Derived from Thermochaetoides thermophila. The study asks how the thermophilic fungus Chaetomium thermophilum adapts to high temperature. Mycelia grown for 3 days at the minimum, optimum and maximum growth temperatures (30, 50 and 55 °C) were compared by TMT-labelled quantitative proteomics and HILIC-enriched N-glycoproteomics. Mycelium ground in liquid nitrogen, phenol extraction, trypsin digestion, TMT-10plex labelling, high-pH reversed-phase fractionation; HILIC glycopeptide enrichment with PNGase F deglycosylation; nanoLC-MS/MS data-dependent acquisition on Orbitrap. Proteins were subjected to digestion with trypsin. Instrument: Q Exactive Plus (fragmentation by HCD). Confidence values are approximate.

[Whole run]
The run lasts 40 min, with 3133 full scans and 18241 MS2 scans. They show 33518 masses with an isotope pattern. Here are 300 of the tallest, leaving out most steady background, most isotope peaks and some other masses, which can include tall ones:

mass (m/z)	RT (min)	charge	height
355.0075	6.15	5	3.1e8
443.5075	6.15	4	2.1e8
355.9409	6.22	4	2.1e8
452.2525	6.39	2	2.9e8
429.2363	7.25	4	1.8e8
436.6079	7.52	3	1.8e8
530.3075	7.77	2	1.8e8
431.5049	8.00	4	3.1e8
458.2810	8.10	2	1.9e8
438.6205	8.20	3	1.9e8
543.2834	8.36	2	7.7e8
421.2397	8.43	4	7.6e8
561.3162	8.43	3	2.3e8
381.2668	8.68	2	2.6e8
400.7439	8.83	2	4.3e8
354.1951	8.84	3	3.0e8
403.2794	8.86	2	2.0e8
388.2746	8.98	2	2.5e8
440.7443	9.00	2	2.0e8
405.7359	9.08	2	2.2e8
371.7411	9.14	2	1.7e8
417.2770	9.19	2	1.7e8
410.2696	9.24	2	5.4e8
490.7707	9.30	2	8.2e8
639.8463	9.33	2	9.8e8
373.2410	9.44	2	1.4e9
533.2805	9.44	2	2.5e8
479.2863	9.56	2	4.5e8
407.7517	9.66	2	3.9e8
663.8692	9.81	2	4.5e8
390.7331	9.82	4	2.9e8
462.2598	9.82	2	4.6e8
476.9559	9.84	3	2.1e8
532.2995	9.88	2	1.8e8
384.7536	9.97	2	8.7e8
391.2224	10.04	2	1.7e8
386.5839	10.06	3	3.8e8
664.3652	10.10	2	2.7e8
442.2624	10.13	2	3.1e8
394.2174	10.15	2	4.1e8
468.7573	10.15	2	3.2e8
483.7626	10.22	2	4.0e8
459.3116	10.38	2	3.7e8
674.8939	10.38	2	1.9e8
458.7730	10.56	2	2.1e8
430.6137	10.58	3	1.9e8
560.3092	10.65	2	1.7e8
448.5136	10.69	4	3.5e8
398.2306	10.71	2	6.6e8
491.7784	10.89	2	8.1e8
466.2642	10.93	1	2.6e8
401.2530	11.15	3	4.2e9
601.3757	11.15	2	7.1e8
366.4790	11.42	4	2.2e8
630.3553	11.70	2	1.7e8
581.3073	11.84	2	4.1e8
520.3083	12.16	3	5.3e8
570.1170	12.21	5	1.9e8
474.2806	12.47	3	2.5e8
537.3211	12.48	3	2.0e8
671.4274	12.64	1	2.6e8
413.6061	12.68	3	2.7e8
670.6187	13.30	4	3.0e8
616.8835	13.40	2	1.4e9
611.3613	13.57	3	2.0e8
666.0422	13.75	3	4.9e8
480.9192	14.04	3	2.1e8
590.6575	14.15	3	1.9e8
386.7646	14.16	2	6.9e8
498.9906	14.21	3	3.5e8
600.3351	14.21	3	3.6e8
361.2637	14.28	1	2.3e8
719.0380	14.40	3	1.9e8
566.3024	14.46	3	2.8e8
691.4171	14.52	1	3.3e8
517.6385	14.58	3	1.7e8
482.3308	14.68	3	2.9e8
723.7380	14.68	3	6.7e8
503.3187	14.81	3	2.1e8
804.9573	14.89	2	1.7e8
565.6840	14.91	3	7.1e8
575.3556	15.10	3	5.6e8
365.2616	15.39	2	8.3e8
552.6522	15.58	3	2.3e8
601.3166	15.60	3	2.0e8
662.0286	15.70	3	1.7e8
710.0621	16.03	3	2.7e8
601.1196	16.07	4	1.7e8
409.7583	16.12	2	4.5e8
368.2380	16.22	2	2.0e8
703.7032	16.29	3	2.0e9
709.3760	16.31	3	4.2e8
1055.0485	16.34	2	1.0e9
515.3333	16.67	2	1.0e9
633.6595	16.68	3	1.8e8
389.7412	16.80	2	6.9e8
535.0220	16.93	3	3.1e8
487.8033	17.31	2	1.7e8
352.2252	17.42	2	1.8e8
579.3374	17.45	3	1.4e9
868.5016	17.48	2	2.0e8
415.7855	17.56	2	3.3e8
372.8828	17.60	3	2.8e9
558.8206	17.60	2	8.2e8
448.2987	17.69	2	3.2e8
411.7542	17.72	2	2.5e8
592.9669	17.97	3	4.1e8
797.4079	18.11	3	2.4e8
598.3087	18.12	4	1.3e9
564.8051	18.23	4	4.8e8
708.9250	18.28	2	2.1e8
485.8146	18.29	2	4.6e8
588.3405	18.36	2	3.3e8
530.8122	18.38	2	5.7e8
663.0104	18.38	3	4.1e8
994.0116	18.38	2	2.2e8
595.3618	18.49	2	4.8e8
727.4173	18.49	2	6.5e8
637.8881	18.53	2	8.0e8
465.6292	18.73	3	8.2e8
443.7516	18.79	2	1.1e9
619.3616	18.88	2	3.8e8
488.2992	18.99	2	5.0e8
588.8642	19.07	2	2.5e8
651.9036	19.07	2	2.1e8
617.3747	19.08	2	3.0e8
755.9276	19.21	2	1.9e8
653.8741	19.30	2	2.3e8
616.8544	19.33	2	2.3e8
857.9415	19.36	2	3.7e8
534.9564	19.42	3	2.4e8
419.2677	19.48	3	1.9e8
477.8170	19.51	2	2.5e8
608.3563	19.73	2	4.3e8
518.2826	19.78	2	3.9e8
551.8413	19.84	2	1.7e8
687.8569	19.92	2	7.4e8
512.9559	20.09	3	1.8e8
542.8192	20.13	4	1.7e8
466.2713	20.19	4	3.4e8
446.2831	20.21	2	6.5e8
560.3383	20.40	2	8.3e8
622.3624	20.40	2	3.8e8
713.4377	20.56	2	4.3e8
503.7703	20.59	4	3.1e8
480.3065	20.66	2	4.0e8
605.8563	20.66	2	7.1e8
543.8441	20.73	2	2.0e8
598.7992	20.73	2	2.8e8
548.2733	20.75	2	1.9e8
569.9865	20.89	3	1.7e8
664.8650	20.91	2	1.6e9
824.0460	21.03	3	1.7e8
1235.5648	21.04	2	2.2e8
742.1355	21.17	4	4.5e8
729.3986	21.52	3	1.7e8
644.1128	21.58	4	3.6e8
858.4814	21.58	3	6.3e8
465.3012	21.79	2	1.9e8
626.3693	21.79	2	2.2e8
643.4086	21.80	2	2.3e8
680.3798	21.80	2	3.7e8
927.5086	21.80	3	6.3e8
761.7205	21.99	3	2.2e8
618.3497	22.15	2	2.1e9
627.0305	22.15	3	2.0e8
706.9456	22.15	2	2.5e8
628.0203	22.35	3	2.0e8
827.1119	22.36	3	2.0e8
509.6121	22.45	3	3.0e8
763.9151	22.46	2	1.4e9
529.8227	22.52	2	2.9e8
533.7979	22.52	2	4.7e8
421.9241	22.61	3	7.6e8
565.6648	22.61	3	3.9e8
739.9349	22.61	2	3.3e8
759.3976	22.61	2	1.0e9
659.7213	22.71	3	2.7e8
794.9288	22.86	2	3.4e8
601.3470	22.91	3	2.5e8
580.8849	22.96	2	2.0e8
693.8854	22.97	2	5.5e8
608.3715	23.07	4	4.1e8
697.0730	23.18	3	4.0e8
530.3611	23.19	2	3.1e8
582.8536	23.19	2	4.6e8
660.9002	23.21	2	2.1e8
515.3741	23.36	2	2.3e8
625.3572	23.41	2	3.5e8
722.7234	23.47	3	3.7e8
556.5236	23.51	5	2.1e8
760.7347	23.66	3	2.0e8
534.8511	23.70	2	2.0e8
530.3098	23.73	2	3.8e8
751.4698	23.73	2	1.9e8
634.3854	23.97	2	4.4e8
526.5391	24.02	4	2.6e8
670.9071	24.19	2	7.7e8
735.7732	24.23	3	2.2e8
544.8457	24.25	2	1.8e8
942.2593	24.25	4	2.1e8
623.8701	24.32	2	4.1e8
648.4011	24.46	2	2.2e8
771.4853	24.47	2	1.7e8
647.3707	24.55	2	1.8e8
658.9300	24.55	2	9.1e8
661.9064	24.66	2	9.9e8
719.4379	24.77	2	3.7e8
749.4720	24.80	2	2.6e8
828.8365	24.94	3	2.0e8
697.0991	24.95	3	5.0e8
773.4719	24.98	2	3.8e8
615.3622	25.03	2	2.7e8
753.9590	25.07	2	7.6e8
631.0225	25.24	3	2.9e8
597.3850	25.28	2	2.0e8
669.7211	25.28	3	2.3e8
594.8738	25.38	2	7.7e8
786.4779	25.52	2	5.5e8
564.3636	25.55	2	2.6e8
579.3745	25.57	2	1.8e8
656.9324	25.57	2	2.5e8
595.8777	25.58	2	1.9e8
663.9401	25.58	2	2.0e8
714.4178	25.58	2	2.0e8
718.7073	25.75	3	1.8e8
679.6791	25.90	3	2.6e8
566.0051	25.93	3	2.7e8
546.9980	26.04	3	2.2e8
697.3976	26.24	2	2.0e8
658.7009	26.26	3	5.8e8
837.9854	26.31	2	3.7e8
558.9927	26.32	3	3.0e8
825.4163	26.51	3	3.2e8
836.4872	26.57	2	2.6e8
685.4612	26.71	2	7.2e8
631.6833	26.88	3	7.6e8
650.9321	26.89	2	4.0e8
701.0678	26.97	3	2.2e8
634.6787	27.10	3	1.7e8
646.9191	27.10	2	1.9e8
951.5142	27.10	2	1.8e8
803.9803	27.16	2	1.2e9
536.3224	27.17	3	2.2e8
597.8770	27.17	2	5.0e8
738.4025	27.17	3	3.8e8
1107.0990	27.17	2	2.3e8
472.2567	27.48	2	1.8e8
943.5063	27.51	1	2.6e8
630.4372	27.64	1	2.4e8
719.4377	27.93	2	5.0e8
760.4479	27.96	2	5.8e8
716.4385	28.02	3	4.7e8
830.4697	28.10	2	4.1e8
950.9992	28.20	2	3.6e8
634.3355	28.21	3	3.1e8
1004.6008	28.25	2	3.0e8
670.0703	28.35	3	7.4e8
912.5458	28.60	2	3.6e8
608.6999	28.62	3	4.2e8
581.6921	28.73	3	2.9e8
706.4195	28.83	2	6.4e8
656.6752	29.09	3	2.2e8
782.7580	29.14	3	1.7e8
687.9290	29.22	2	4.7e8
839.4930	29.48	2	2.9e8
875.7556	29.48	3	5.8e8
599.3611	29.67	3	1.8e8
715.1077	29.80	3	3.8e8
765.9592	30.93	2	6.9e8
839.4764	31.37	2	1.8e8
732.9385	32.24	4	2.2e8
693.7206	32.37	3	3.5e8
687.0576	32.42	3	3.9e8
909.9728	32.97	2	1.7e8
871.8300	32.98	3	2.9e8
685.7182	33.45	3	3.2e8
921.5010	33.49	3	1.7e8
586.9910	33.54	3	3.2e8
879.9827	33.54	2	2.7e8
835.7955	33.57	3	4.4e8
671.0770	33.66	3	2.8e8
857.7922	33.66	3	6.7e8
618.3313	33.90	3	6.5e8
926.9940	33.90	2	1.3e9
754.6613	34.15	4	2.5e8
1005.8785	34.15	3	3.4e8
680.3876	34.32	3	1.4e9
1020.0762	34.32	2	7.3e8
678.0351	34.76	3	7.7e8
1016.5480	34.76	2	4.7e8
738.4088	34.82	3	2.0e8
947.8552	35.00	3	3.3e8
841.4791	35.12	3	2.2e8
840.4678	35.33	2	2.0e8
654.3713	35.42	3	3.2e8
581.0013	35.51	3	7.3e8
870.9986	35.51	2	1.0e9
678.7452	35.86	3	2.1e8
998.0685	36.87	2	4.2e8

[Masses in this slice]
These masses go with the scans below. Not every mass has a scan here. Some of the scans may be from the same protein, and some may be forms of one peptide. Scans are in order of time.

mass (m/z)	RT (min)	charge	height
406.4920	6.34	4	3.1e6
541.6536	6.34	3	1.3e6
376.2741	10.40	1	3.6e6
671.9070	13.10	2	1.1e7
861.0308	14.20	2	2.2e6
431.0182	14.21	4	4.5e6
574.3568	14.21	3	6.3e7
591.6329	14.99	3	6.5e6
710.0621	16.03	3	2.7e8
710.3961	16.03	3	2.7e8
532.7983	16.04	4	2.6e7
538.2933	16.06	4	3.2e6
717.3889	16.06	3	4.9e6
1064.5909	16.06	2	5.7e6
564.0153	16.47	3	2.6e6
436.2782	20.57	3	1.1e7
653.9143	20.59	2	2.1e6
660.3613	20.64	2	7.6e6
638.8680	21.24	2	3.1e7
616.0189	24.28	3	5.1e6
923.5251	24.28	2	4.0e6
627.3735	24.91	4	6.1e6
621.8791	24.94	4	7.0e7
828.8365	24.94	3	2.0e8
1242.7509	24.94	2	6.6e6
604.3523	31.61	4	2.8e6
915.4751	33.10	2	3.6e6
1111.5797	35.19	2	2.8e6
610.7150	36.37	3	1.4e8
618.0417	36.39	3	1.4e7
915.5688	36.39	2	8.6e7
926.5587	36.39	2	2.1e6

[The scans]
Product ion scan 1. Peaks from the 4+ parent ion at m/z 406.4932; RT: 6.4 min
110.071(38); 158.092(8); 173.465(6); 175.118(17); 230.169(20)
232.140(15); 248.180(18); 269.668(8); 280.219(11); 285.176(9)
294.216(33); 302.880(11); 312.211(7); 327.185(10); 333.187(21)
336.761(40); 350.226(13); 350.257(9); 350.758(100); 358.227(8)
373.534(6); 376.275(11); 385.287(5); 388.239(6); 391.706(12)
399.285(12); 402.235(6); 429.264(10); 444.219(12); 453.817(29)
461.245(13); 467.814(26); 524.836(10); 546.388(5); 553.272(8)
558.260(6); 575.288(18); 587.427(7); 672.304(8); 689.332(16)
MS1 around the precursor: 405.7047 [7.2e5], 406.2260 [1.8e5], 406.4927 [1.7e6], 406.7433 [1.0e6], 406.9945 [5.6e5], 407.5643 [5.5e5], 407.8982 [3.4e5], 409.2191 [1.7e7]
Possible peptides:
1. [TMT6plex]-K[TMT6plex]IPHNNQTGR [99%]
From: DNA damage-binding protein CMR1 (CTHT_0049270, G0SB86, Chaetomium thermophilum)
Peak annotations:
175.118  y1
232.140  y2
333.187  y3
461.245  y4
575.288  y5
689.332  y6
587.427  b1
294.216  b1 2+
350.758  b2 2+
399.285  b3 2+
467.814  b4 2+
312.211  b4 3+
524.836  b5 2+
350.226  b5 3+
388.239  b6 3+
158.092  y1-NH3
444.219  y4-NH3
558.260  y5-NH3
672.304  y6-NH3
402.235  precursor-NH3 4+
110.071  imm H
230.169  tag ion

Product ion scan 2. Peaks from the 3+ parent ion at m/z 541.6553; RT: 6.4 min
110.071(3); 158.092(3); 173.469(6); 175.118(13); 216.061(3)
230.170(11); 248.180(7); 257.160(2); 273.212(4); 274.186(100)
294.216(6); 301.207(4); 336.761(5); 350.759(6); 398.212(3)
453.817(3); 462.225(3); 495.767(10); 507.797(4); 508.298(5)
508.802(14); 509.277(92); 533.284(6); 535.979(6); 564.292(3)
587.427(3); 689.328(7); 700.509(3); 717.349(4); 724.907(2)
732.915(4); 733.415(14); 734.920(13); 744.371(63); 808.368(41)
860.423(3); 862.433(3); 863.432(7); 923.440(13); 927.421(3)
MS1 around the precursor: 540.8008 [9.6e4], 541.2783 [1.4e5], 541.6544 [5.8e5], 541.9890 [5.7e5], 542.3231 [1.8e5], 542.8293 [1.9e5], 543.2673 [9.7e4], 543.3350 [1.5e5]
Same neutral mass as scan 1, at another charge and at about the same time. The peaks in common include scan 1's b1, b1 2+, b2 2+, y1 and y6.
Possible peptides:
1. [TMT6plex]-K[TMT6plex]IPHNNQTGR [90%]
From: DNA damage-binding protein CMR1 (CTHT_0049270, G0SB86, Chaetomium thermophilum)
Peak annotations:
175.118  y1
689.328  y6
923.440  y8
462.225  y8 2+
587.427  b1
294.216  b1 2+
700.509  b2
350.759  b2 2+
158.092  y1-NH3
535.979  precursor-NH3 3+
110.071  imm H
230.170  tag ion

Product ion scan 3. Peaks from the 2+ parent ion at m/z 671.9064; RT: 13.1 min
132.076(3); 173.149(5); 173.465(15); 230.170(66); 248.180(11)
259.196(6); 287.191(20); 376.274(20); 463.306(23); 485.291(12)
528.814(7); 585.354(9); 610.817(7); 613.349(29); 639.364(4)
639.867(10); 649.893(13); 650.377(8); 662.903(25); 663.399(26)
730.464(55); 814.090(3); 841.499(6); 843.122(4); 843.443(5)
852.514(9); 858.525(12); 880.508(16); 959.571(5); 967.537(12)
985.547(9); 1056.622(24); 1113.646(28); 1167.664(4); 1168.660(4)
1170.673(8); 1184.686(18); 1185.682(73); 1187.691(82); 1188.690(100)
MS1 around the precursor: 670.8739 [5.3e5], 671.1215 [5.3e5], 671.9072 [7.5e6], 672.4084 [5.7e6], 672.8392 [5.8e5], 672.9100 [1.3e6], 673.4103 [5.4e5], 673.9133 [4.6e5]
Possible peptides:
1. [TMT6plex]-GPTQGPISK[TMT6plex] [99%]
From: MICOS complex subunit MIC12 (CTHT_0051960, G0SDJ0, Chaetomium thermophilum)
Peak annotations:
376.274  y1
463.306  y2
730.464  y5
858.525  y6
959.571  y7
1056.622  y8
528.814  y8 2+
287.191  b1
485.291  b3
613.349  b4
880.508  b7
967.537  b8
841.499  y6-NH3
259.196  a1
585.354  a4
852.514  a7
662.903  precursor-H2O 2+
663.399  precursor-NH3 2+
230.170  tag ion

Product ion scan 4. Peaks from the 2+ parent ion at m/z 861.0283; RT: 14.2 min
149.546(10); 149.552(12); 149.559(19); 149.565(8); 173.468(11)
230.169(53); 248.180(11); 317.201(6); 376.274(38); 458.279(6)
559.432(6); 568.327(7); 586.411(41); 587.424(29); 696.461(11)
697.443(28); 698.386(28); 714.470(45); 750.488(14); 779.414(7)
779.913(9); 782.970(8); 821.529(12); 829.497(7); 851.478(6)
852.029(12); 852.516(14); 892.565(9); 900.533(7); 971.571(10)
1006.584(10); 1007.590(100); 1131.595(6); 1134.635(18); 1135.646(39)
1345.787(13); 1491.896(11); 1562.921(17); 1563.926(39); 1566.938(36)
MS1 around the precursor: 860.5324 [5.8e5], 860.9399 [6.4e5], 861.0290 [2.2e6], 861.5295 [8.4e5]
Possible peptides:
1. [TMT6plex]-K[TMT6plex]YAADQPLK[TMT6plex] [99%]
From: Adenosylhomocysteinase (CTHT_0031560, G0S4M7, Chaetomium thermophilum)
Peak annotations:
376.274  y1
586.411  y3
714.470  y4
829.497  y5
900.533  y6
971.571  y7
1134.635  y8
587.424  b1
750.488  b2
821.529  b3
892.565  b4
1007.590  b5
1135.646  b6
568.327  b6 2+
1345.787  b8
696.461  y4-H2O
697.443  y4-NH3
559.432  a1
852.029  precursor-H2O 2+
852.516  precursor-NH3 2+
230.169  tag ion

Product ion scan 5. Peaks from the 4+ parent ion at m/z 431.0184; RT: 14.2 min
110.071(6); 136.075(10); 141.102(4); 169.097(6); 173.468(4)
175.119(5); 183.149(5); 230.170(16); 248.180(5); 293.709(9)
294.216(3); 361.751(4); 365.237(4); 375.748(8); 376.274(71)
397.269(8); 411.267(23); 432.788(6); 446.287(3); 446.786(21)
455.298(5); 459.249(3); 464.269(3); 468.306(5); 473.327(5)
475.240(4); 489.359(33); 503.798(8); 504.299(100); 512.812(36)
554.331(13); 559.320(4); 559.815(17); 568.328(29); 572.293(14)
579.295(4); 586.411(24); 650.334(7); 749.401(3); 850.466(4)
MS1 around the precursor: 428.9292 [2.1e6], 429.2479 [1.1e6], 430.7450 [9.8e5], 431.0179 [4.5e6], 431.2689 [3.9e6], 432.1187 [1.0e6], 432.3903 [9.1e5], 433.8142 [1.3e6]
Same neutral mass as scan 4, in a different charge state and at about the same time. Shared peaks include scan 4's b6 2+, y1 and y3.
Possible peptides:
1. [TMT6plex]-K[TMT6plex]YAADQPLK[TMT6plex] [99%]
From: Adenosylhomocysteinase (CTHT_0031560, G0S4M7, Chaetomium thermophilum)
Peak annotations:
376.274  y1
489.359  y2
586.411  y3
293.709  y3 2+
294.216  b1 2+
375.748  b2 2+
411.267  b3 2+
446.786  b4 2+
504.299  b5 2+
568.328  b6 2+
559.320  b6-H2O 2+
559.815  b6-NH3 2+
136.075  imm Y
230.170  tag ion

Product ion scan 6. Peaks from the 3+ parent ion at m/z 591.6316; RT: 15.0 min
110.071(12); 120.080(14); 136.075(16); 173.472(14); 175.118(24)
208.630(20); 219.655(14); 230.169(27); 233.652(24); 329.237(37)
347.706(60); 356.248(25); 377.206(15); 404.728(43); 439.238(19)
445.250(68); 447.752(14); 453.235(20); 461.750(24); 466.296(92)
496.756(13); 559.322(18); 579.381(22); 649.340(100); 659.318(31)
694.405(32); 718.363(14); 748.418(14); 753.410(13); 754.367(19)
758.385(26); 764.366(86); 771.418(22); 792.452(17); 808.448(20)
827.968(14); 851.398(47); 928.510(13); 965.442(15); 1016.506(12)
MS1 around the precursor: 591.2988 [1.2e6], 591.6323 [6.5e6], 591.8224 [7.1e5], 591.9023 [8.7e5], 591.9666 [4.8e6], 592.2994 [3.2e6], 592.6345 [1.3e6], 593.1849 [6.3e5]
Possible peptides:
1. [TMT6plex]-VHLDNNSN[Deamidated]GFGAAAR [99%]
From: Hedgehog receptor-like protein (CTHT_0043300, G0SAS3, Chaetomium thermophilum)
Peak annotations:
175.118  y1
445.250  y5
649.340  y7
764.366  y8
851.398  y9
965.442  y10
329.237  b1
466.296  b2
233.652  b2 2+
579.381  b3
694.405  b4
347.706  b4 2+
808.448  b5
404.728  b5 2+
461.750  b6 2+
453.235  b6-NH3 2+
496.756  b7-NH3 2+
110.071  imm H
120.080  imm F
230.169  tag ion

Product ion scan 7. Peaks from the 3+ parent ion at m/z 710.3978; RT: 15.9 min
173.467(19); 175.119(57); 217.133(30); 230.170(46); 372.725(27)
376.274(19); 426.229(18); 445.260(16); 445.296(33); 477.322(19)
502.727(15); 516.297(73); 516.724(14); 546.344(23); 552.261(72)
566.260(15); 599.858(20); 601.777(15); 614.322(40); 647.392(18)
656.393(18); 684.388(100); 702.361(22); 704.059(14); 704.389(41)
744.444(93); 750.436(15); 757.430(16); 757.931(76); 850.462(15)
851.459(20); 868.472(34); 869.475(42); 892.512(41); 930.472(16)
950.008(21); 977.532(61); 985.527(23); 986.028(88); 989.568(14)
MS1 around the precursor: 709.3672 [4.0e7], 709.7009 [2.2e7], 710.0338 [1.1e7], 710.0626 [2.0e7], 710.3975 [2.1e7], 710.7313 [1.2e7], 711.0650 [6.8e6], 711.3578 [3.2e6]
Possible peptides:
1. [TMT6plex]-ANAESVENIK[TMT6plex]PQVDR with an M+1 precursor [45%]
From: Adenosylhomocysteinase (CTHT_0031560, G0S4M7, Chaetomium thermophilum), if the peptide is right
Peak annotations:
175.119  y1
614.322  y5
599.858  y8 2+
757.430  y11 2+
702.361  b5
930.472  b7
757.931  b10 2+
977.532  b14 2+
704.059  precursor-H2O 3+
704.389  precursor-NH3 3+
230.170  tag ion

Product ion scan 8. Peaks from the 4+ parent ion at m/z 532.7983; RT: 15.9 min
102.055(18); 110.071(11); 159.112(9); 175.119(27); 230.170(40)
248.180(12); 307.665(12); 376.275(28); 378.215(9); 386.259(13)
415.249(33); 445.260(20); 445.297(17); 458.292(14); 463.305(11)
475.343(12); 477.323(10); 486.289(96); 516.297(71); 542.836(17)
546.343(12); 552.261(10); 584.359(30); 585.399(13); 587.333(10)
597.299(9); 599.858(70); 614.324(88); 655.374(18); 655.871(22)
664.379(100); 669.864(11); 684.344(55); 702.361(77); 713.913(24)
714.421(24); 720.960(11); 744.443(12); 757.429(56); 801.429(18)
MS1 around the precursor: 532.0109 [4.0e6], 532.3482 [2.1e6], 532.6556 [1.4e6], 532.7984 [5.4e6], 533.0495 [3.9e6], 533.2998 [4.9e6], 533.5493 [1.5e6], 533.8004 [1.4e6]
Possible peptides:
1. [TMT6plex]-ANAESVENIK[TMT6plex]PQVDR [99%]
From: Adenosylhomocysteinase (CTHT_0031560, G0S4M7, Chaetomium thermophilum)
Peak annotations:
175.119  y1
614.324  y5
307.665  y5 2+
542.836  y7 2+
599.858  y8 2+
664.379  y9 2+
713.913  y10 2+
757.429  y11 2+
415.249  b2
486.289  b3
702.361  b5
801.429  b6
597.299  y5-NH3
655.374  y9-H2O 2+
655.871  y9-NH3 2+
684.344  b5-H2O
458.292  a3
102.055  imm E
230.170  tag ion
714.421  y10 2+ iso1

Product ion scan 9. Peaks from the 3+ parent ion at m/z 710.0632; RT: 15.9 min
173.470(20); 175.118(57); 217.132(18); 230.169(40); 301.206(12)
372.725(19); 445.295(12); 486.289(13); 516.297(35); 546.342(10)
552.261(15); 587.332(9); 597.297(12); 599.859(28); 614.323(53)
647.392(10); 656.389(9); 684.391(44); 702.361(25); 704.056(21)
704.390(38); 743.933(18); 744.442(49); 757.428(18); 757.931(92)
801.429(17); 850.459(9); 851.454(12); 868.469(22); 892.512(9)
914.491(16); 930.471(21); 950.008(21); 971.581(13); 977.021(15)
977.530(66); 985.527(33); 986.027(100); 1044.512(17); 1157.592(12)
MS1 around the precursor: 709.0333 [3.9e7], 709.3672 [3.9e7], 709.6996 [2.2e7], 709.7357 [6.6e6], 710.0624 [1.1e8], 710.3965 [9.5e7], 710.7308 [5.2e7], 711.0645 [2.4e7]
Same neutral mass as scan 8, at another charge and at about the same time. The peaks in common include scan 8's b3, b5, b6, y1, y5, y8 2+ and y11 2+.
Possible peptides:
1. [TMT6plex]-ANAESVENIK[TMT6plex]PQVDR [99%]
From: Adenosylhomocysteinase (CTHT_0031560, G0S4M7, Chaetomium thermophilum)
Peak annotations:
175.118  y1
614.323  y5
971.581  y6
599.859  y8 2+
757.428  y11 2+
914.491  y14 2+
301.206  b1
486.289  b3
702.361  b5
801.429  b6
930.471  b7
1044.512  b8
1157.592  b9
757.931  b10 2+
977.530  b14 2+
597.297  y5-NH3
704.056  precursor-H2O 3+
704.390  precursor-NH3 3+
230.169  tag ion

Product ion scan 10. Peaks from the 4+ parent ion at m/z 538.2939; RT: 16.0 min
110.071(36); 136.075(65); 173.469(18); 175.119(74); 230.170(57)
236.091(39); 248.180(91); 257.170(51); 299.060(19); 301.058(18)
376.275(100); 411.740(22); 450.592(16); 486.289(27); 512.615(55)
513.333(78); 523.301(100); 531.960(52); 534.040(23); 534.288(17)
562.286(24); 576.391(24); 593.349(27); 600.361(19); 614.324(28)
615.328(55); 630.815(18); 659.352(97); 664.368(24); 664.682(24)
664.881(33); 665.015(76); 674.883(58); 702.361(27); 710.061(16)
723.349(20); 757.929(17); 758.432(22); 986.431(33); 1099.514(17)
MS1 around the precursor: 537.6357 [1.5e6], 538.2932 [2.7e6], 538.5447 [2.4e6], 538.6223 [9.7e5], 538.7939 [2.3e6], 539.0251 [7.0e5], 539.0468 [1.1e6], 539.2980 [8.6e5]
Possible peptides:
1. [TMT6plex]-ANAESVENIK[TMT6plex]PQVDR + a sodium ion in place of a proton (+21.982 Da) (site open) [40%]
From: Adenosylhomocysteinase (CTHT_0031560, G0S4M7, Chaetomium thermophilum), if the peptide is right
Peak annotations:
175.119  y1
614.324  y5
512.615  y11 3+
486.289  b3
615.328  b4
702.361  b5
534.040  precursor-NH3 4+
230.170  tag ion
534.288  precursor-NH3 4+ iso1

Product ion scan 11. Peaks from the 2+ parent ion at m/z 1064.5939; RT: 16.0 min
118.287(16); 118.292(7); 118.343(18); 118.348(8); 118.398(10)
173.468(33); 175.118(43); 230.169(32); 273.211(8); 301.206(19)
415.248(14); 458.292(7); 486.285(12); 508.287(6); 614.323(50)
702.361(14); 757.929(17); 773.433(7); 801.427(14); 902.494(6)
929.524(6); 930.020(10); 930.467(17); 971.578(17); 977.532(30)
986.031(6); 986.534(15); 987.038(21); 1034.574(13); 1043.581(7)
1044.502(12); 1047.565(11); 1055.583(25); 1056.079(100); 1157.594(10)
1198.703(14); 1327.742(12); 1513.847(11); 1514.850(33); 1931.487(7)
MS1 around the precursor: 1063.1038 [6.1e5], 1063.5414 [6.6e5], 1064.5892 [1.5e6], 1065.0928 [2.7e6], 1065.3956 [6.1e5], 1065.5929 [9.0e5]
The same neutral mass as scan 9, in a different charge state and at about the same time. Recurring here: that scan's b7, b8, b9, b10 2+, b14 2+, y1, y5 and y6.
Possible peptides:
1. [TMT6plex]-ANAESVENIK[TMT6plex]PQVDR [99%]
From: Adenosylhomocysteinase (CTHT_0031560, G0S4M7, Chaetomium thermophilum)
Peak annotations:
175.118  y1
614.323  y5
971.578  y6
1198.703  y8
1327.742  y9
1513.847  y11
301.206  b1
415.248  b2
486.285  b3
702.361  b5
801.427  b6
930.467  b7
1044.502  b8
1157.594  b9
1514.850  b10
757.929  b10 2+
977.532  b14 2+
273.211  a1
458.292  a3
773.433  a6
1055.583  precursor-H2O 2+
1056.079  precursor-NH3 2+
230.169  tag ion

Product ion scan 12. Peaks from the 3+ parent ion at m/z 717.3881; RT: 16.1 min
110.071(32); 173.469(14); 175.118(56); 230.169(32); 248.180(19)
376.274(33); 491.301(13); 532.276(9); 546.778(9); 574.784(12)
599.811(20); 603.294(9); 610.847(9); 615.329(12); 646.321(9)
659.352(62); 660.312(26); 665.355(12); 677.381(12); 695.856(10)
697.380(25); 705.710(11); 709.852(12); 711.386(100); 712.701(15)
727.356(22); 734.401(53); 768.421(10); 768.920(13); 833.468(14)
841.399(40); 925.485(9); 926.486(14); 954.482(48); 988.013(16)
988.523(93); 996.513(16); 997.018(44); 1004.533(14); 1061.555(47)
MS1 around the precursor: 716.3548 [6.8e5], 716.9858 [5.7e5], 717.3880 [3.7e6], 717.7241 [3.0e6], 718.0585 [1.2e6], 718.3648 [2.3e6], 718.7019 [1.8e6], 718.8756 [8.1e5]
Possible peptides: unidentified

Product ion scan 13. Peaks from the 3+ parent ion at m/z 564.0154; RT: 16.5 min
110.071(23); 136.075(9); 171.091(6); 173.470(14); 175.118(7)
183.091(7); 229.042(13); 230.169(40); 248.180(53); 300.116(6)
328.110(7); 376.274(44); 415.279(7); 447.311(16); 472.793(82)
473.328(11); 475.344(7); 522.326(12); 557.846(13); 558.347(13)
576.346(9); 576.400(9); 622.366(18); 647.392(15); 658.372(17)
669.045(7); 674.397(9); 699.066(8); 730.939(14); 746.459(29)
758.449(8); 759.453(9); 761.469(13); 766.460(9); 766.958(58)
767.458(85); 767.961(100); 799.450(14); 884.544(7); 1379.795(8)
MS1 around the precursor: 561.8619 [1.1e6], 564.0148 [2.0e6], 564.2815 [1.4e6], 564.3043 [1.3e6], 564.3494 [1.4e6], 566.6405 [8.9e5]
Possible peptides:
1. [TMT6plex]-LK[TMT6plex]EDVAEAK[TMT6plex] [99%]
From: Ribosomal RNA-processing protein (CTHT_0065050, G0SG51, Chaetomium thermophilum)
Peak annotations:
376.274  y1
447.311  y2
647.392  y4
746.459  y5
674.397  y8 2+
415.279  b3 2+
472.793  b4 2+
522.326  b5 2+
557.846  b6 2+
622.366  b7 2+
558.347  y3-H2O
230.169  tag ion

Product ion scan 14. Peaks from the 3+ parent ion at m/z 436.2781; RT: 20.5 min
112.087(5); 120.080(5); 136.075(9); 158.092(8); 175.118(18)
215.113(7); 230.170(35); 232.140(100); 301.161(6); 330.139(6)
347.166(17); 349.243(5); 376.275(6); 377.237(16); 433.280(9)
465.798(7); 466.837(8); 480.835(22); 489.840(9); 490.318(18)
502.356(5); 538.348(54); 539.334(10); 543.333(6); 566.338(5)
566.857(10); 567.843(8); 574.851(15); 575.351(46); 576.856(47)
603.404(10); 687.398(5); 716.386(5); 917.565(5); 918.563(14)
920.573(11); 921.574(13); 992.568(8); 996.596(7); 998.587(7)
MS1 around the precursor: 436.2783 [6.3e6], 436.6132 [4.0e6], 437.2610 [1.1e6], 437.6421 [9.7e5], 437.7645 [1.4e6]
Possible peptides:
1. [TMT6plex]-FLLK[TMT6plex]N[Deamidated]GR [99%]
From: Adenosylhomocysteinase (CTHT_0031560, G0S4M7, Chaetomium thermophilum)
Peak annotations:
175.118  y1
232.140  y2
347.166  y3
465.798  y6 2+
377.237  b1
490.318  b2
603.404  b3
480.835  b4 2+
538.348  b5 2+
566.857  b6 2+
158.092  y1-NH3
215.113  y2-NH3
330.139  y3-NH3
687.398  y4-NH3
349.243  a1
112.087  imm R-NH3
120.080  imm F
230.170  tag ion

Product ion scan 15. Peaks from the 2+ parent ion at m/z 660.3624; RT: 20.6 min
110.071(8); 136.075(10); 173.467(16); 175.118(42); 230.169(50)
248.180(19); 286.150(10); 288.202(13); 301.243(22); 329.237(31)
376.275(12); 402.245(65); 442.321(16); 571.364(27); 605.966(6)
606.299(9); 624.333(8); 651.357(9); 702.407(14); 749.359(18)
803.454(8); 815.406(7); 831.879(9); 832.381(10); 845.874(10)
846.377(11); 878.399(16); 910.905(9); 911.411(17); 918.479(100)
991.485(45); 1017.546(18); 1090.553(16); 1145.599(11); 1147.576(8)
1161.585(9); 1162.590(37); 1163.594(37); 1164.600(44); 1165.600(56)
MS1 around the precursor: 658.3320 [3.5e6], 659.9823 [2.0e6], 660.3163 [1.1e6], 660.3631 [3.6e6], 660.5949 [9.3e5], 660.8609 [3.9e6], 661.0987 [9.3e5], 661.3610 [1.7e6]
Possible peptides:
1. [TMT6plex]-VLEMTDVQR [99%]
From: MICOS complex subunit MIC12 (CTHT_0051960, G0SDJ0, Chaetomium thermophilum)
Peak annotations:
175.118  y1
402.245  y3
749.359  y6
878.399  y7
991.485  y8
329.237  b1
442.321  b2
571.364  b3
702.407  b4
803.454  b5
918.479  b6
1017.546  b7
1145.599  b8
286.150  y2-NH3
301.243  a1
651.357  precursor-H2O 2+
230.169  tag ion

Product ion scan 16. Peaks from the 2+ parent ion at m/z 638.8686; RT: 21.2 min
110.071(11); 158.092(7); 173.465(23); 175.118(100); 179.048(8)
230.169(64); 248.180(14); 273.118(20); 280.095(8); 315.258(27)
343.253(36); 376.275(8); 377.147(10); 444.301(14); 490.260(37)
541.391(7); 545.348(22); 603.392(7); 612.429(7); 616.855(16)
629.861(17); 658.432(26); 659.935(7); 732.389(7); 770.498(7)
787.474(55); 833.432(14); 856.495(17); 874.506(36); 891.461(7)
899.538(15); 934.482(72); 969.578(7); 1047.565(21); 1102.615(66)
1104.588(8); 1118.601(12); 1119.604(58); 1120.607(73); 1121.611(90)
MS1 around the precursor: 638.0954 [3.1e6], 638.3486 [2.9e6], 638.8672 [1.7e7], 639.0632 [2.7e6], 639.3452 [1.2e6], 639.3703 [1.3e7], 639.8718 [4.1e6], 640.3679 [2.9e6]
Possible peptides:
1. [TMT6plex]-ITTIESIDR [99%]
From: KOW domain-containing protein (CTHT_0013660, G0S1H9, Chaetomium thermophilum)
Peak annotations:
175.118  y1
490.260  y4
732.389  y6
833.432  y7
934.482  y8
343.253  b1
444.301  b2
545.348  b3
658.432  b4
787.474  b5
874.506  b6
1102.615  b8
158.092  y1-NH3
273.118  y2-NH3
856.495  b6-H2O
969.578  b7-H2O
315.258  a1
629.861  precursor-H2O 2+
230.169  tag ion

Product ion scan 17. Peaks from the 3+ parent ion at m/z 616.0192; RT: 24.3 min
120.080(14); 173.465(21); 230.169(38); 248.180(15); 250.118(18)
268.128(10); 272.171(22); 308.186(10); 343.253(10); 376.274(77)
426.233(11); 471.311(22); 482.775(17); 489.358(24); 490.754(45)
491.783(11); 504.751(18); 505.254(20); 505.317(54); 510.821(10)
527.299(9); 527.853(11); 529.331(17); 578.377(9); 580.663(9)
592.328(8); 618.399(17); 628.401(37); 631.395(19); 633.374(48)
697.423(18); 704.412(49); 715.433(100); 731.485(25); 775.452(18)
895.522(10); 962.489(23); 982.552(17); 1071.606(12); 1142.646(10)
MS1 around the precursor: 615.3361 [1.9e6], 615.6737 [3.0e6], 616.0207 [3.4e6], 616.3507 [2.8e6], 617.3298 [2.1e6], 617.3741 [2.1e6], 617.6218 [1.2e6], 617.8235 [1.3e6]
Possible peptides:
1. [TMT6plex]-LWVSPTSAAAQEK[TMT6plex] [99%]
From: Hedgehog receptor-like protein (CTHT_0043300, G0SAS3, Chaetomium thermophilum)
Peak annotations:
376.274  y1
505.317  y2
633.374  y3
704.412  y4
775.452  y5
343.253  b1
529.331  b2
628.401  b3
715.433  b4
1071.606  b8
1142.646  b9
308.186  y3-H2O 2+
697.423  b4-H2O
895.522  b6-H2O
982.552  b7-H2O
230.169  tag ion

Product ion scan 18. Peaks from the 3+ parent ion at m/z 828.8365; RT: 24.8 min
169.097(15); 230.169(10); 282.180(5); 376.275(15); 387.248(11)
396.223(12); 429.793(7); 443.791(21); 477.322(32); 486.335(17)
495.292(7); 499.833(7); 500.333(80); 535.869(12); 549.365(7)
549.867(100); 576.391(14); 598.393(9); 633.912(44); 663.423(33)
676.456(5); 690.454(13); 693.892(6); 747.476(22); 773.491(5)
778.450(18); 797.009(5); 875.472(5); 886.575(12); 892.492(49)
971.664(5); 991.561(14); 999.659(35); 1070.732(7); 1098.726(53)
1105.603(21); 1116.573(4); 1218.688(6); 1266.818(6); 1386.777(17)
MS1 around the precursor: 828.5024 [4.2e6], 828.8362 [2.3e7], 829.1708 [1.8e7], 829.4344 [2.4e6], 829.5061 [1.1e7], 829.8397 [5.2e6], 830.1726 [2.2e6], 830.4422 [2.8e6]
Possible peptides:
1. [TMT6plex]-K[TMT6plex]GELLVPAINVNDSVTK[TMT6plex] [99%]
From: Adenosylhomocysteinase (CTHT_0031560, G0S4M7, Chaetomium thermophilum)
Peak annotations:
376.275  y1
477.322  y2
576.391  y3
663.423  y4
778.450  y5
892.492  y6
991.561  y7
1105.603  y8
1218.688  y9
1386.777  y11
693.892  y11 2+
773.491  b3
387.248  b3 2+
886.575  b4
443.791  b4 2+
999.659  b5
500.333  b5 2+
1098.726  b6
549.867  b6 2+
598.393  b7 2+
1266.818  b8
633.912  b8 2+
690.454  b9 2+
747.476  b10 2+
797.009  b11 2+
875.472  y6-NH3
971.664  a5
1070.732  a6
169.097  internal PA
282.180  internal PAI
396.223  internal PAIN
495.292  internal PAINV
230.169  tag ion

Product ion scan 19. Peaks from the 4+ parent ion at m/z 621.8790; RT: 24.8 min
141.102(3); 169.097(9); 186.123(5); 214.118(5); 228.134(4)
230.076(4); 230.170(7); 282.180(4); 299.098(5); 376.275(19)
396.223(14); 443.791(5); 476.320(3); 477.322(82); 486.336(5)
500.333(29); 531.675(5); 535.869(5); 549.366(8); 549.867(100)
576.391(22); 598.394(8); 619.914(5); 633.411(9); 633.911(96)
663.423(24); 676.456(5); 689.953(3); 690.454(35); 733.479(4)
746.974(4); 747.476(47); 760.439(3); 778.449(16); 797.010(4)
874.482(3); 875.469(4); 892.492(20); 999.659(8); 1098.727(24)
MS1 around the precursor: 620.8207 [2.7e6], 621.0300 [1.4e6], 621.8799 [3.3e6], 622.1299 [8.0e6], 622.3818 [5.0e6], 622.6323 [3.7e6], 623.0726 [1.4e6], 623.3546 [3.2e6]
The same neutral mass as scan 18, at another charge and at about the same time. Shared peaks include scan 18's b10 2+, b11 2+, y1, y2, y3, y4, y5 and y6.
Possible peptides:
1. [TMT6plex]-K[TMT6plex]GELLVPAINVNDSVTK[TMT6plex] [99%]
From: Adenosylhomocysteinase (CTHT_0031560, G0S4M7, Chaetomium thermophilum)
Peak annotations:
376.275  y1
477.322  y2
576.391  y3
663.423  y4
778.449  y5
892.492  y6
443.791  b4 2+
999.659  b5
500.333  b5 2+
1098.727  b6
549.867  b6 2+
598.394  b7 2+
633.911  b8 2+
690.454  b9 2+
747.476  b10 2+
797.010  b11 2+
760.439  y5-H2O
874.482  y6-H2O
875.469  y6-NH3
141.102  internal PA-CO
169.097  internal PA
186.123  internal NV-CO
214.118  internal NV
228.134  internal IN
230.076  internal ND
282.180  internal PAI
396.223  internal PAIN
230.170  tag ion

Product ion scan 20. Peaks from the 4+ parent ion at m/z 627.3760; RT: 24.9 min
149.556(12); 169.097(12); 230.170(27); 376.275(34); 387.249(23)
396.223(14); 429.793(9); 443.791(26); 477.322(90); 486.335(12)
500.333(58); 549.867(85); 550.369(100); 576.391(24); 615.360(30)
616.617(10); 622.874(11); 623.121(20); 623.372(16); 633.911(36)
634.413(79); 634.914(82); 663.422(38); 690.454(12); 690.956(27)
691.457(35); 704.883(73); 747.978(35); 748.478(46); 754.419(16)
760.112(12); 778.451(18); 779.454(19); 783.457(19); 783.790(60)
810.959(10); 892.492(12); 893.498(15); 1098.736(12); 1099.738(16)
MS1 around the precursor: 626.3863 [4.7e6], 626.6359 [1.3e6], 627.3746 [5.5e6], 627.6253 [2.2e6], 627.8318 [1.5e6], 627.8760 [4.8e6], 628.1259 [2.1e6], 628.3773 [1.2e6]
Possible peptides: not identified

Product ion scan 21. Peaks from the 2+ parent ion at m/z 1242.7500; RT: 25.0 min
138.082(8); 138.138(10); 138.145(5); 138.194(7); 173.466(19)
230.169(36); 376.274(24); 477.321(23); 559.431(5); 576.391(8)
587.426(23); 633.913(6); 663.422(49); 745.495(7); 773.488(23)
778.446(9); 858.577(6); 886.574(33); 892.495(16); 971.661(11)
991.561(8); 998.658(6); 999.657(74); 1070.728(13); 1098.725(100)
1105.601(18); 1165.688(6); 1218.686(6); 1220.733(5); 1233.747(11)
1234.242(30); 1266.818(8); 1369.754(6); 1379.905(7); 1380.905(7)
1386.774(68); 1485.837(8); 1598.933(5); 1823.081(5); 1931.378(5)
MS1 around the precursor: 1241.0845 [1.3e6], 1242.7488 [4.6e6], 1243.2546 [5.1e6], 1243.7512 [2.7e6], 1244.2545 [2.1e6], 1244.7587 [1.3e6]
Same neutral mass as scan 19, in a different charge state and at about the same time. Shared peaks include that scan's b6, b8 2+, y1, y2, y3, y4, y5 and y6.
Possible peptides:
1. [TMT6plex]-K[TMT6plex]GELLVPAINVNDSVTK[TMT6plex] [99%]
From: Adenosylhomocysteinase (CTHT_0031560, G0S4M7, Chaetomium thermophilum)
Peak annotations:
376.274  y1
477.321  y2
576.391  y3
663.422  y4
778.446  y5
892.495  y6
991.561  y7
1105.601  y8
1218.686  y9
1386.774  y11
1485.837  y12
1598.933  y13
587.426  b1
773.488  b3
886.574  b4
999.657  b5
1098.725  b6
1266.818  b8
633.913  b8 2+
1379.905  b9
1369.754  y11-NH3
559.431  a1
745.495  a3
858.577  a4
971.661  a5
1070.728  a6
1233.747  precursor-H2O 2+
1234.242  precursor-NH3 2+
230.169  tag ion
1380.905  b9 iso1

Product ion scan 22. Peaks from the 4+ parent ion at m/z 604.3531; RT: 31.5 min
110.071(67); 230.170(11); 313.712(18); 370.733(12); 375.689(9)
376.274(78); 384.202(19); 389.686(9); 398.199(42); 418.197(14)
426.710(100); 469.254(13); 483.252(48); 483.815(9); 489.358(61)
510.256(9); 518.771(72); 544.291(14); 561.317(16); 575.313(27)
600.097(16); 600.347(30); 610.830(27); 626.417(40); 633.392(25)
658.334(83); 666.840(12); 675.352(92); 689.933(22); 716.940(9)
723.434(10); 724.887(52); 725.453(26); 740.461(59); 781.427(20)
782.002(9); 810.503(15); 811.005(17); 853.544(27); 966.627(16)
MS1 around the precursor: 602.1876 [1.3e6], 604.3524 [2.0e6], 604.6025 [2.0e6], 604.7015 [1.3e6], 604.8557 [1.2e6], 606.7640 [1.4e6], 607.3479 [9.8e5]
Possible peptides:
1. [TMT6plex]-ENANHGLAIAEVLINHIK[TMT6plex] [99%]
From: CID domain-containing protein (CTHT_0008420, G0S018, Chaetomium thermophilum)
Peak annotations:
376.274  y1
489.358  y2
626.417  y3
313.712  y3 2+
740.461  y4
370.733  y4 2+
853.544  y5
966.627  y6
483.815  y6 2+
633.392  y9 2+
689.933  y10 2+
725.453  y11 2+
810.503  y13 2+
544.291  b3
658.334  b4
398.199  b5 2+
426.710  b6 2+
483.252  b7 2+
518.771  b8 2+
575.313  b9 2+
610.830  b10 2+
675.352  b11 2+
724.887  b12 2+
781.427  b13 2+
723.434  y4-NH3
716.940  y11-NH3 2+
389.686  b5-NH3 2+
418.197  b6-NH3 2+
510.256  b8-NH3 2+
666.840  b11-NH3 2+
600.097  precursor-NH3 4+
110.071  imm H
230.170  tag ion
600.347  precursor-NH3 4+ iso1
811.005  y13 2+ iso1

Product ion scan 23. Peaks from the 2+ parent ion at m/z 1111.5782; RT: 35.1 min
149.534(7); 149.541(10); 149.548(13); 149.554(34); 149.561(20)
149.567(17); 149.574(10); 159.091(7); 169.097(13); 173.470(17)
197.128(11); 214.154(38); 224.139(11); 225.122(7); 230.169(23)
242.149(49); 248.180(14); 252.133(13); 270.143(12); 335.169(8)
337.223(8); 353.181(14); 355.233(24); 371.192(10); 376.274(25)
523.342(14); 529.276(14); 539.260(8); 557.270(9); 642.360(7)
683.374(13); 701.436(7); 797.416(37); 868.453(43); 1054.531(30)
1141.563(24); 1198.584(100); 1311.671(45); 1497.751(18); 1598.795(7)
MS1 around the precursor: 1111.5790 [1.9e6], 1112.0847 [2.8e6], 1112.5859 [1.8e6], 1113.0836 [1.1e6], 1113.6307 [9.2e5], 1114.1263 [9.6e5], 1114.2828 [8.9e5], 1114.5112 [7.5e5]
Possible peptides:
1. QLIPATTWLGSWANC[Carbamidomethyl]FK[TMT6plex] [99%]
From: Putative transporter protein (CTHT_0019260, G0S312, Chaetomium thermophilum)
Peak annotations:
376.274  y1
523.342  y2
683.374  y3
797.416  y4
868.453  y5
1054.531  y6
1141.563  y7
1198.584  y8
1311.671  y9
1497.751  y10
1598.795  y11
242.149  b2
355.233  b3
224.139  b2-H2O
225.122  b2-NH3
337.223  b3-H2O
214.154  a2
169.097  internal PA
252.133  internal PAT-H2O
270.143  internal PAT
371.192  internal PATT
557.270  internal PATTW
159.091  imm W
230.169  tag ion

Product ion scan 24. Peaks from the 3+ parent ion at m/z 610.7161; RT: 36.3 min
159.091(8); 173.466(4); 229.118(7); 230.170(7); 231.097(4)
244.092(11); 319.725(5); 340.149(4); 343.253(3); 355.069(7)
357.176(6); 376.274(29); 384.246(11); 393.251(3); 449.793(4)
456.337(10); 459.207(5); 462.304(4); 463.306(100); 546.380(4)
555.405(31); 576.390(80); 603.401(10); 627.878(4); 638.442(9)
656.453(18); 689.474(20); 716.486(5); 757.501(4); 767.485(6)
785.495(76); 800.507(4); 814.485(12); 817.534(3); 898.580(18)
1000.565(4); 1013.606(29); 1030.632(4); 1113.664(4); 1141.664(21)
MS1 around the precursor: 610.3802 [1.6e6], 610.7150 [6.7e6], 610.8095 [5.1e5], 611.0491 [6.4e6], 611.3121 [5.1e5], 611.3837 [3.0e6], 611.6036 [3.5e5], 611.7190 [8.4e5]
Possible peptides:
1. [TMT6plex]-LLVTELDQLISK[TMT6plex] [99%]
From: Hedgehog receptor-like protein (CTHT_0043300, G0SAS3, Chaetomium thermophilum)
Peak annotations:
376.274  y1
463.306  y2
576.390  y3
689.474  y4
817.534  y5
343.253  b1
456.337  b2
555.405  b3
656.453  b4
785.495  b5
898.580  b6
1013.606  b7
1141.664  b8
800.507  y5-NH3
638.442  b4-H2O
767.485  b5-H2O
757.501  a5
1113.664  a8
229.118  internal LD
231.097  internal TE
244.092  internal DQ
357.176  internal LDQ
459.207  internal TELD
230.170  tag ion

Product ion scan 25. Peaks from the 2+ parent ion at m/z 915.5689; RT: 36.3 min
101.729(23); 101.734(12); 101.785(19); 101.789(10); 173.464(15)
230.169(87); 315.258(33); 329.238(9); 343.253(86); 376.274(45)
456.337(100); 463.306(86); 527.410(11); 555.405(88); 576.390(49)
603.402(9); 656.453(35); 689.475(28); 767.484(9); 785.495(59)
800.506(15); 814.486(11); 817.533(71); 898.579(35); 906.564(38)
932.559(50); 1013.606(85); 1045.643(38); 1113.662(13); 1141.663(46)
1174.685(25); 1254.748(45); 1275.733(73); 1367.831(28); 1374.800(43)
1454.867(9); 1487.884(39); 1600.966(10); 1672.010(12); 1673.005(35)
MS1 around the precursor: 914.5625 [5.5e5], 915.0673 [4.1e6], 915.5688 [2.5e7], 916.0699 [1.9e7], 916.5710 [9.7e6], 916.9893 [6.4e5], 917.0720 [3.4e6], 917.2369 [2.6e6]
Same neutral mass as scan 24, at another charge and at about the same time. Shared peaks include that scan's b6, b7, b8, y1, y2, y3, y4 and y5.
Possible peptides:
1. [TMT6plex]-LLVTELDQLISK[TMT6plex] [99%]
From: Hedgehog receptor-like protein (CTHT_0043300, G0SAS3, Chaetomium thermophilum)
Peak annotations:
376.274  y1
463.306  y2
576.390  y3
689.475  y4
817.533  y5
932.559  y6
1045.643  y7
1174.685  y8
1275.733  y9
1374.800  y10
1487.884  y11
343.253  b1
456.337  b2
555.405  b3
656.453  b4
785.495  b5
898.579  b6
1013.606  b7
1141.663  b8
1254.748  b9
1367.831  b10
1454.867  b11
800.506  y5-NH3
767.484  b5-H2O
315.258  a1
527.410  a3
1113.662  a8
906.564  precursor-H2O 2+
230.169  tag ion

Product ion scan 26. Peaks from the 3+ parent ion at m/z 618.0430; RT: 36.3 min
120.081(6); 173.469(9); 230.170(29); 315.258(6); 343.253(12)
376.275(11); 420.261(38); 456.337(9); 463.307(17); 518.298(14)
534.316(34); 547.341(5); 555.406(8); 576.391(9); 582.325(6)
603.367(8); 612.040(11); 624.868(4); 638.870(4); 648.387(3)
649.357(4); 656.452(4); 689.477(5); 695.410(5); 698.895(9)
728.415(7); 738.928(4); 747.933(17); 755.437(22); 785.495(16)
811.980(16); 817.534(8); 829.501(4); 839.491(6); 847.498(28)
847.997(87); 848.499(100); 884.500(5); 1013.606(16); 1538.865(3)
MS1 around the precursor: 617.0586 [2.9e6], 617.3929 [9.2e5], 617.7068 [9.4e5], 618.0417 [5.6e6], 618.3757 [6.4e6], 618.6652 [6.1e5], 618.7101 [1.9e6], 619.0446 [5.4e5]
Compared with scan 24, this peptide measures about 21.98 Da heavier. Shared peaks include scan 24's b3, b4, b5, y1, y2, y3, y4 and y5.
Possible peptides:
1. [TMT6plex]-LLVTELDQLISK[TMT6plex] with a sodium ion in place of a proton (+21.982 Da) (unlocalised) [90%]
From: Hedgehog receptor-like protein (CTHT_0043300, G0SAS3, Chaetomium thermophilum)
Peak annotations:
376.275  y1
463.307  y2
576.391  y3
689.477  y4
817.534  y5
534.316  y7 2+
649.357  y9 2+
698.895  y10 2+
755.437  y11 2+
343.253  b1
456.337  b2
555.406  b3
656.452  b4
785.495  b5
315.258  a1
612.040  precursor-H2O 3+
230.170  tag ion

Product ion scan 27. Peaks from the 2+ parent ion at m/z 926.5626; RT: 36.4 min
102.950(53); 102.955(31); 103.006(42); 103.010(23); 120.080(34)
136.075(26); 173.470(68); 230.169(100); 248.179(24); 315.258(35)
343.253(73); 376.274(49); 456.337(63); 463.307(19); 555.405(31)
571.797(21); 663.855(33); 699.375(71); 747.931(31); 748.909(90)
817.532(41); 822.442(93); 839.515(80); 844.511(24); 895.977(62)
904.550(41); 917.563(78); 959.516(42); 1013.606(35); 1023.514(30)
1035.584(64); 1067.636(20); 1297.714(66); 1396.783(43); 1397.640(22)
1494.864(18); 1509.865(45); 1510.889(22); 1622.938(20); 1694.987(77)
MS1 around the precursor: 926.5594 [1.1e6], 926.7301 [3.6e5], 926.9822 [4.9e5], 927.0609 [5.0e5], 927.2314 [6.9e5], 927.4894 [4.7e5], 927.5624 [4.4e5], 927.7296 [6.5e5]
The same neutral mass as scan 26, in a different charge state and at about the same time. The peaks in common include scan 26's b1, b2, b3, y1, y2 and y5.
Possible peptides:
1. [TMT6plex]-LLVTELDQLISK[TMT6plex], carrying a sodium ion in place of a proton (+21.982 Da) at an undetermined site [90%]
From: Hedgehog receptor-like protein (CTHT_0043300, G0SAS3, Chaetomium thermophilum)
Peak annotations:
376.274  y1
463.307  y2
817.532  y5
1297.714  y9
1396.783  y10
1509.865  y11
343.253  b1
456.337  b2
555.405  b3
1035.584  b7
315.258  a1
230.169  tag ion

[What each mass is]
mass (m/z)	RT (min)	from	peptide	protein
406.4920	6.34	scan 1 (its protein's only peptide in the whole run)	[TMT6plex]-K[TMT6plex]IPHNNQTGR	DNA damage-binding protein CMR1 (G0SB86) (rests on one peptide)
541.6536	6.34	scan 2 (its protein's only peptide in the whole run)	[TMT6plex]-K[TMT6plex]IPHNNQTGR	DNA damage-binding protein CMR1 (G0SB86) (rests on one peptide)
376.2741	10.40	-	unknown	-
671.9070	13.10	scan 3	[TMT6plex]-GPTQGPISK[TMT6plex]	MICOS complex subunit MIC12 (G0SDJ0)
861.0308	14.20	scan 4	[TMT6plex]-K[TMT6plex]YAADQPLK[TMT6plex]	Adenosylhomocysteinase (G0S4M7)
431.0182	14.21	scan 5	[TMT6plex]-K[TMT6plex]YAADQPLK[TMT6plex]	Adenosylhomocysteinase (G0S4M7)
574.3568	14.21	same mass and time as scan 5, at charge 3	[TMT6plex]-K[TMT6plex]YAADQPLK[TMT6plex]	Adenosylhomocysteinase (G0S4M7)
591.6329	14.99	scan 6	[TMT6plex]-VHLDNNSN[Deamidated]GFGAAAR	Hedgehog receptor-like protein (G0SAS3)
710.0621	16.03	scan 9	[TMT6plex]-ANAESVENIK[TMT6plex]PQVDR	Adenosylhomocysteinase (G0S4M7)
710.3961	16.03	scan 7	[TMT6plex]-ANAESVENIK[TMT6plex]PQVDR with an M+1 precursor (only a guess)	Adenosylhomocysteinase (G0S4M7), if the peptide is right
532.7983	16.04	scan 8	[TMT6plex]-ANAESVENIK[TMT6plex]PQVDR	Adenosylhomocysteinase (G0S4M7)
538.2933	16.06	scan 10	[TMT6plex]-ANAESVENIK[TMT6plex]PQVDR with a sodium ion in place of a proton (+21.982 Da) (unlocalised) (only a guess)	Adenosylhomocysteinase (G0S4M7), if the peptide is right
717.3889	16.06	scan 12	unknown	-
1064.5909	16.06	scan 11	[TMT6plex]-ANAESVENIK[TMT6plex]PQVDR	Adenosylhomocysteinase (G0S4M7)
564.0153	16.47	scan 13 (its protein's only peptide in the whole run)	[TMT6plex]-LK[TMT6plex]EDVAEAK[TMT6plex]	Ribosomal RNA-processing protein (G0SG51) (rests on one peptide)
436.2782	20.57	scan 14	[TMT6plex]-FLLK[TMT6plex]N[Deamidated]GR	Adenosylhomocysteinase (G0S4M7)
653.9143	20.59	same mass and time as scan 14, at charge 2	[TMT6plex]-FLLK[TMT6plex]N[Deamidated]GR	Adenosylhomocysteinase (G0S4M7)
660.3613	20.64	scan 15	[TMT6plex]-VLEMTDVQR	MICOS complex subunit MIC12 (G0SDJ0)
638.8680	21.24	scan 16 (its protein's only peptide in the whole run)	[TMT6plex]-ITTIESIDR	KOW domain-containing protein (G0S1H9) (rests on one peptide)
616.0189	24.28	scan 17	[TMT6plex]-LWVSPTSAAAQEK[TMT6plex]	Hedgehog receptor-like protein (G0SAS3)
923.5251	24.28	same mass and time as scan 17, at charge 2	[TMT6plex]-LWVSPTSAAAQEK[TMT6plex]	Hedgehog receptor-like protein (G0SAS3)
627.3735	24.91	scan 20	unknown	-
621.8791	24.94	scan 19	[TMT6plex]-K[TMT6plex]GELLVPAINVNDSVTK[TMT6plex]	Adenosylhomocysteinase (G0S4M7)
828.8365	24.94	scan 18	[TMT6plex]-K[TMT6plex]GELLVPAINVNDSVTK[TMT6plex]	Adenosylhomocysteinase (G0S4M7)
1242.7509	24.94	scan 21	[TMT6plex]-K[TMT6plex]GELLVPAINVNDSVTK[TMT6plex]	Adenosylhomocysteinase (G0S4M7)
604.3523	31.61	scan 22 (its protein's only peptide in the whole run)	[TMT6plex]-ENANHGLAIAEVLINHIK[TMT6plex]	CID domain-containing protein (G0S018) (rests on one peptide)
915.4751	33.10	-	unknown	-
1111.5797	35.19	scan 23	QLIPATTWLGSWANC[Carbamidomethyl]FK[TMT6plex]	Putative transporter protein (G0S312)
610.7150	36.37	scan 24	[TMT6plex]-LLVTELDQLISK[TMT6plex]	Hedgehog receptor-like protein (G0SAS3)
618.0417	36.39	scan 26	[TMT6plex]-LLVTELDQLISK[TMT6plex] and a sodium ion in place of a proton (+21.982 Da), position not fixed by the fragments	Hedgehog receptor-like protein (G0SAS3)
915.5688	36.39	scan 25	[TMT6plex]-LLVTELDQLISK[TMT6plex]	Hedgehog receptor-like protein (G0SAS3)
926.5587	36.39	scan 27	[TMT6plex]-LLVTELDQLISK[TMT6plex] with a sodium ion in place of a proton (+21.982 Da) (unlocalised)	Hedgehog receptor-like protein (G0SAS3)

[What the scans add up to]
- Scans 3 and 15: 2 peptides of MICOS complex subunit MIC12 (CTHT_0051960, G0SDJ0, Chaetomium thermophilum). These scans cover residues 95-103 and 279-287 of its 328 residues.
- Scans 4, 5, 8, 9, 11, 14, 18, 19 and 21: 4 peptides of Adenosylhomocysteinase (CTHT_0031560, G0S4M7, Chaetomium thermophilum). These scans cover residues 39-47, 173-189 and 316-337 of its 449 residues. Scans 7 and 10 may belong here too.
- Scans 6, 17, 24, 25, 26 and 27: 3 peptides of Hedgehog receptor-like protein (CTHT_0043300, G0SAS3, Chaetomium thermophilum). These scans cover residues 151-162, 393-405 and 799-813 of its 1313 residues.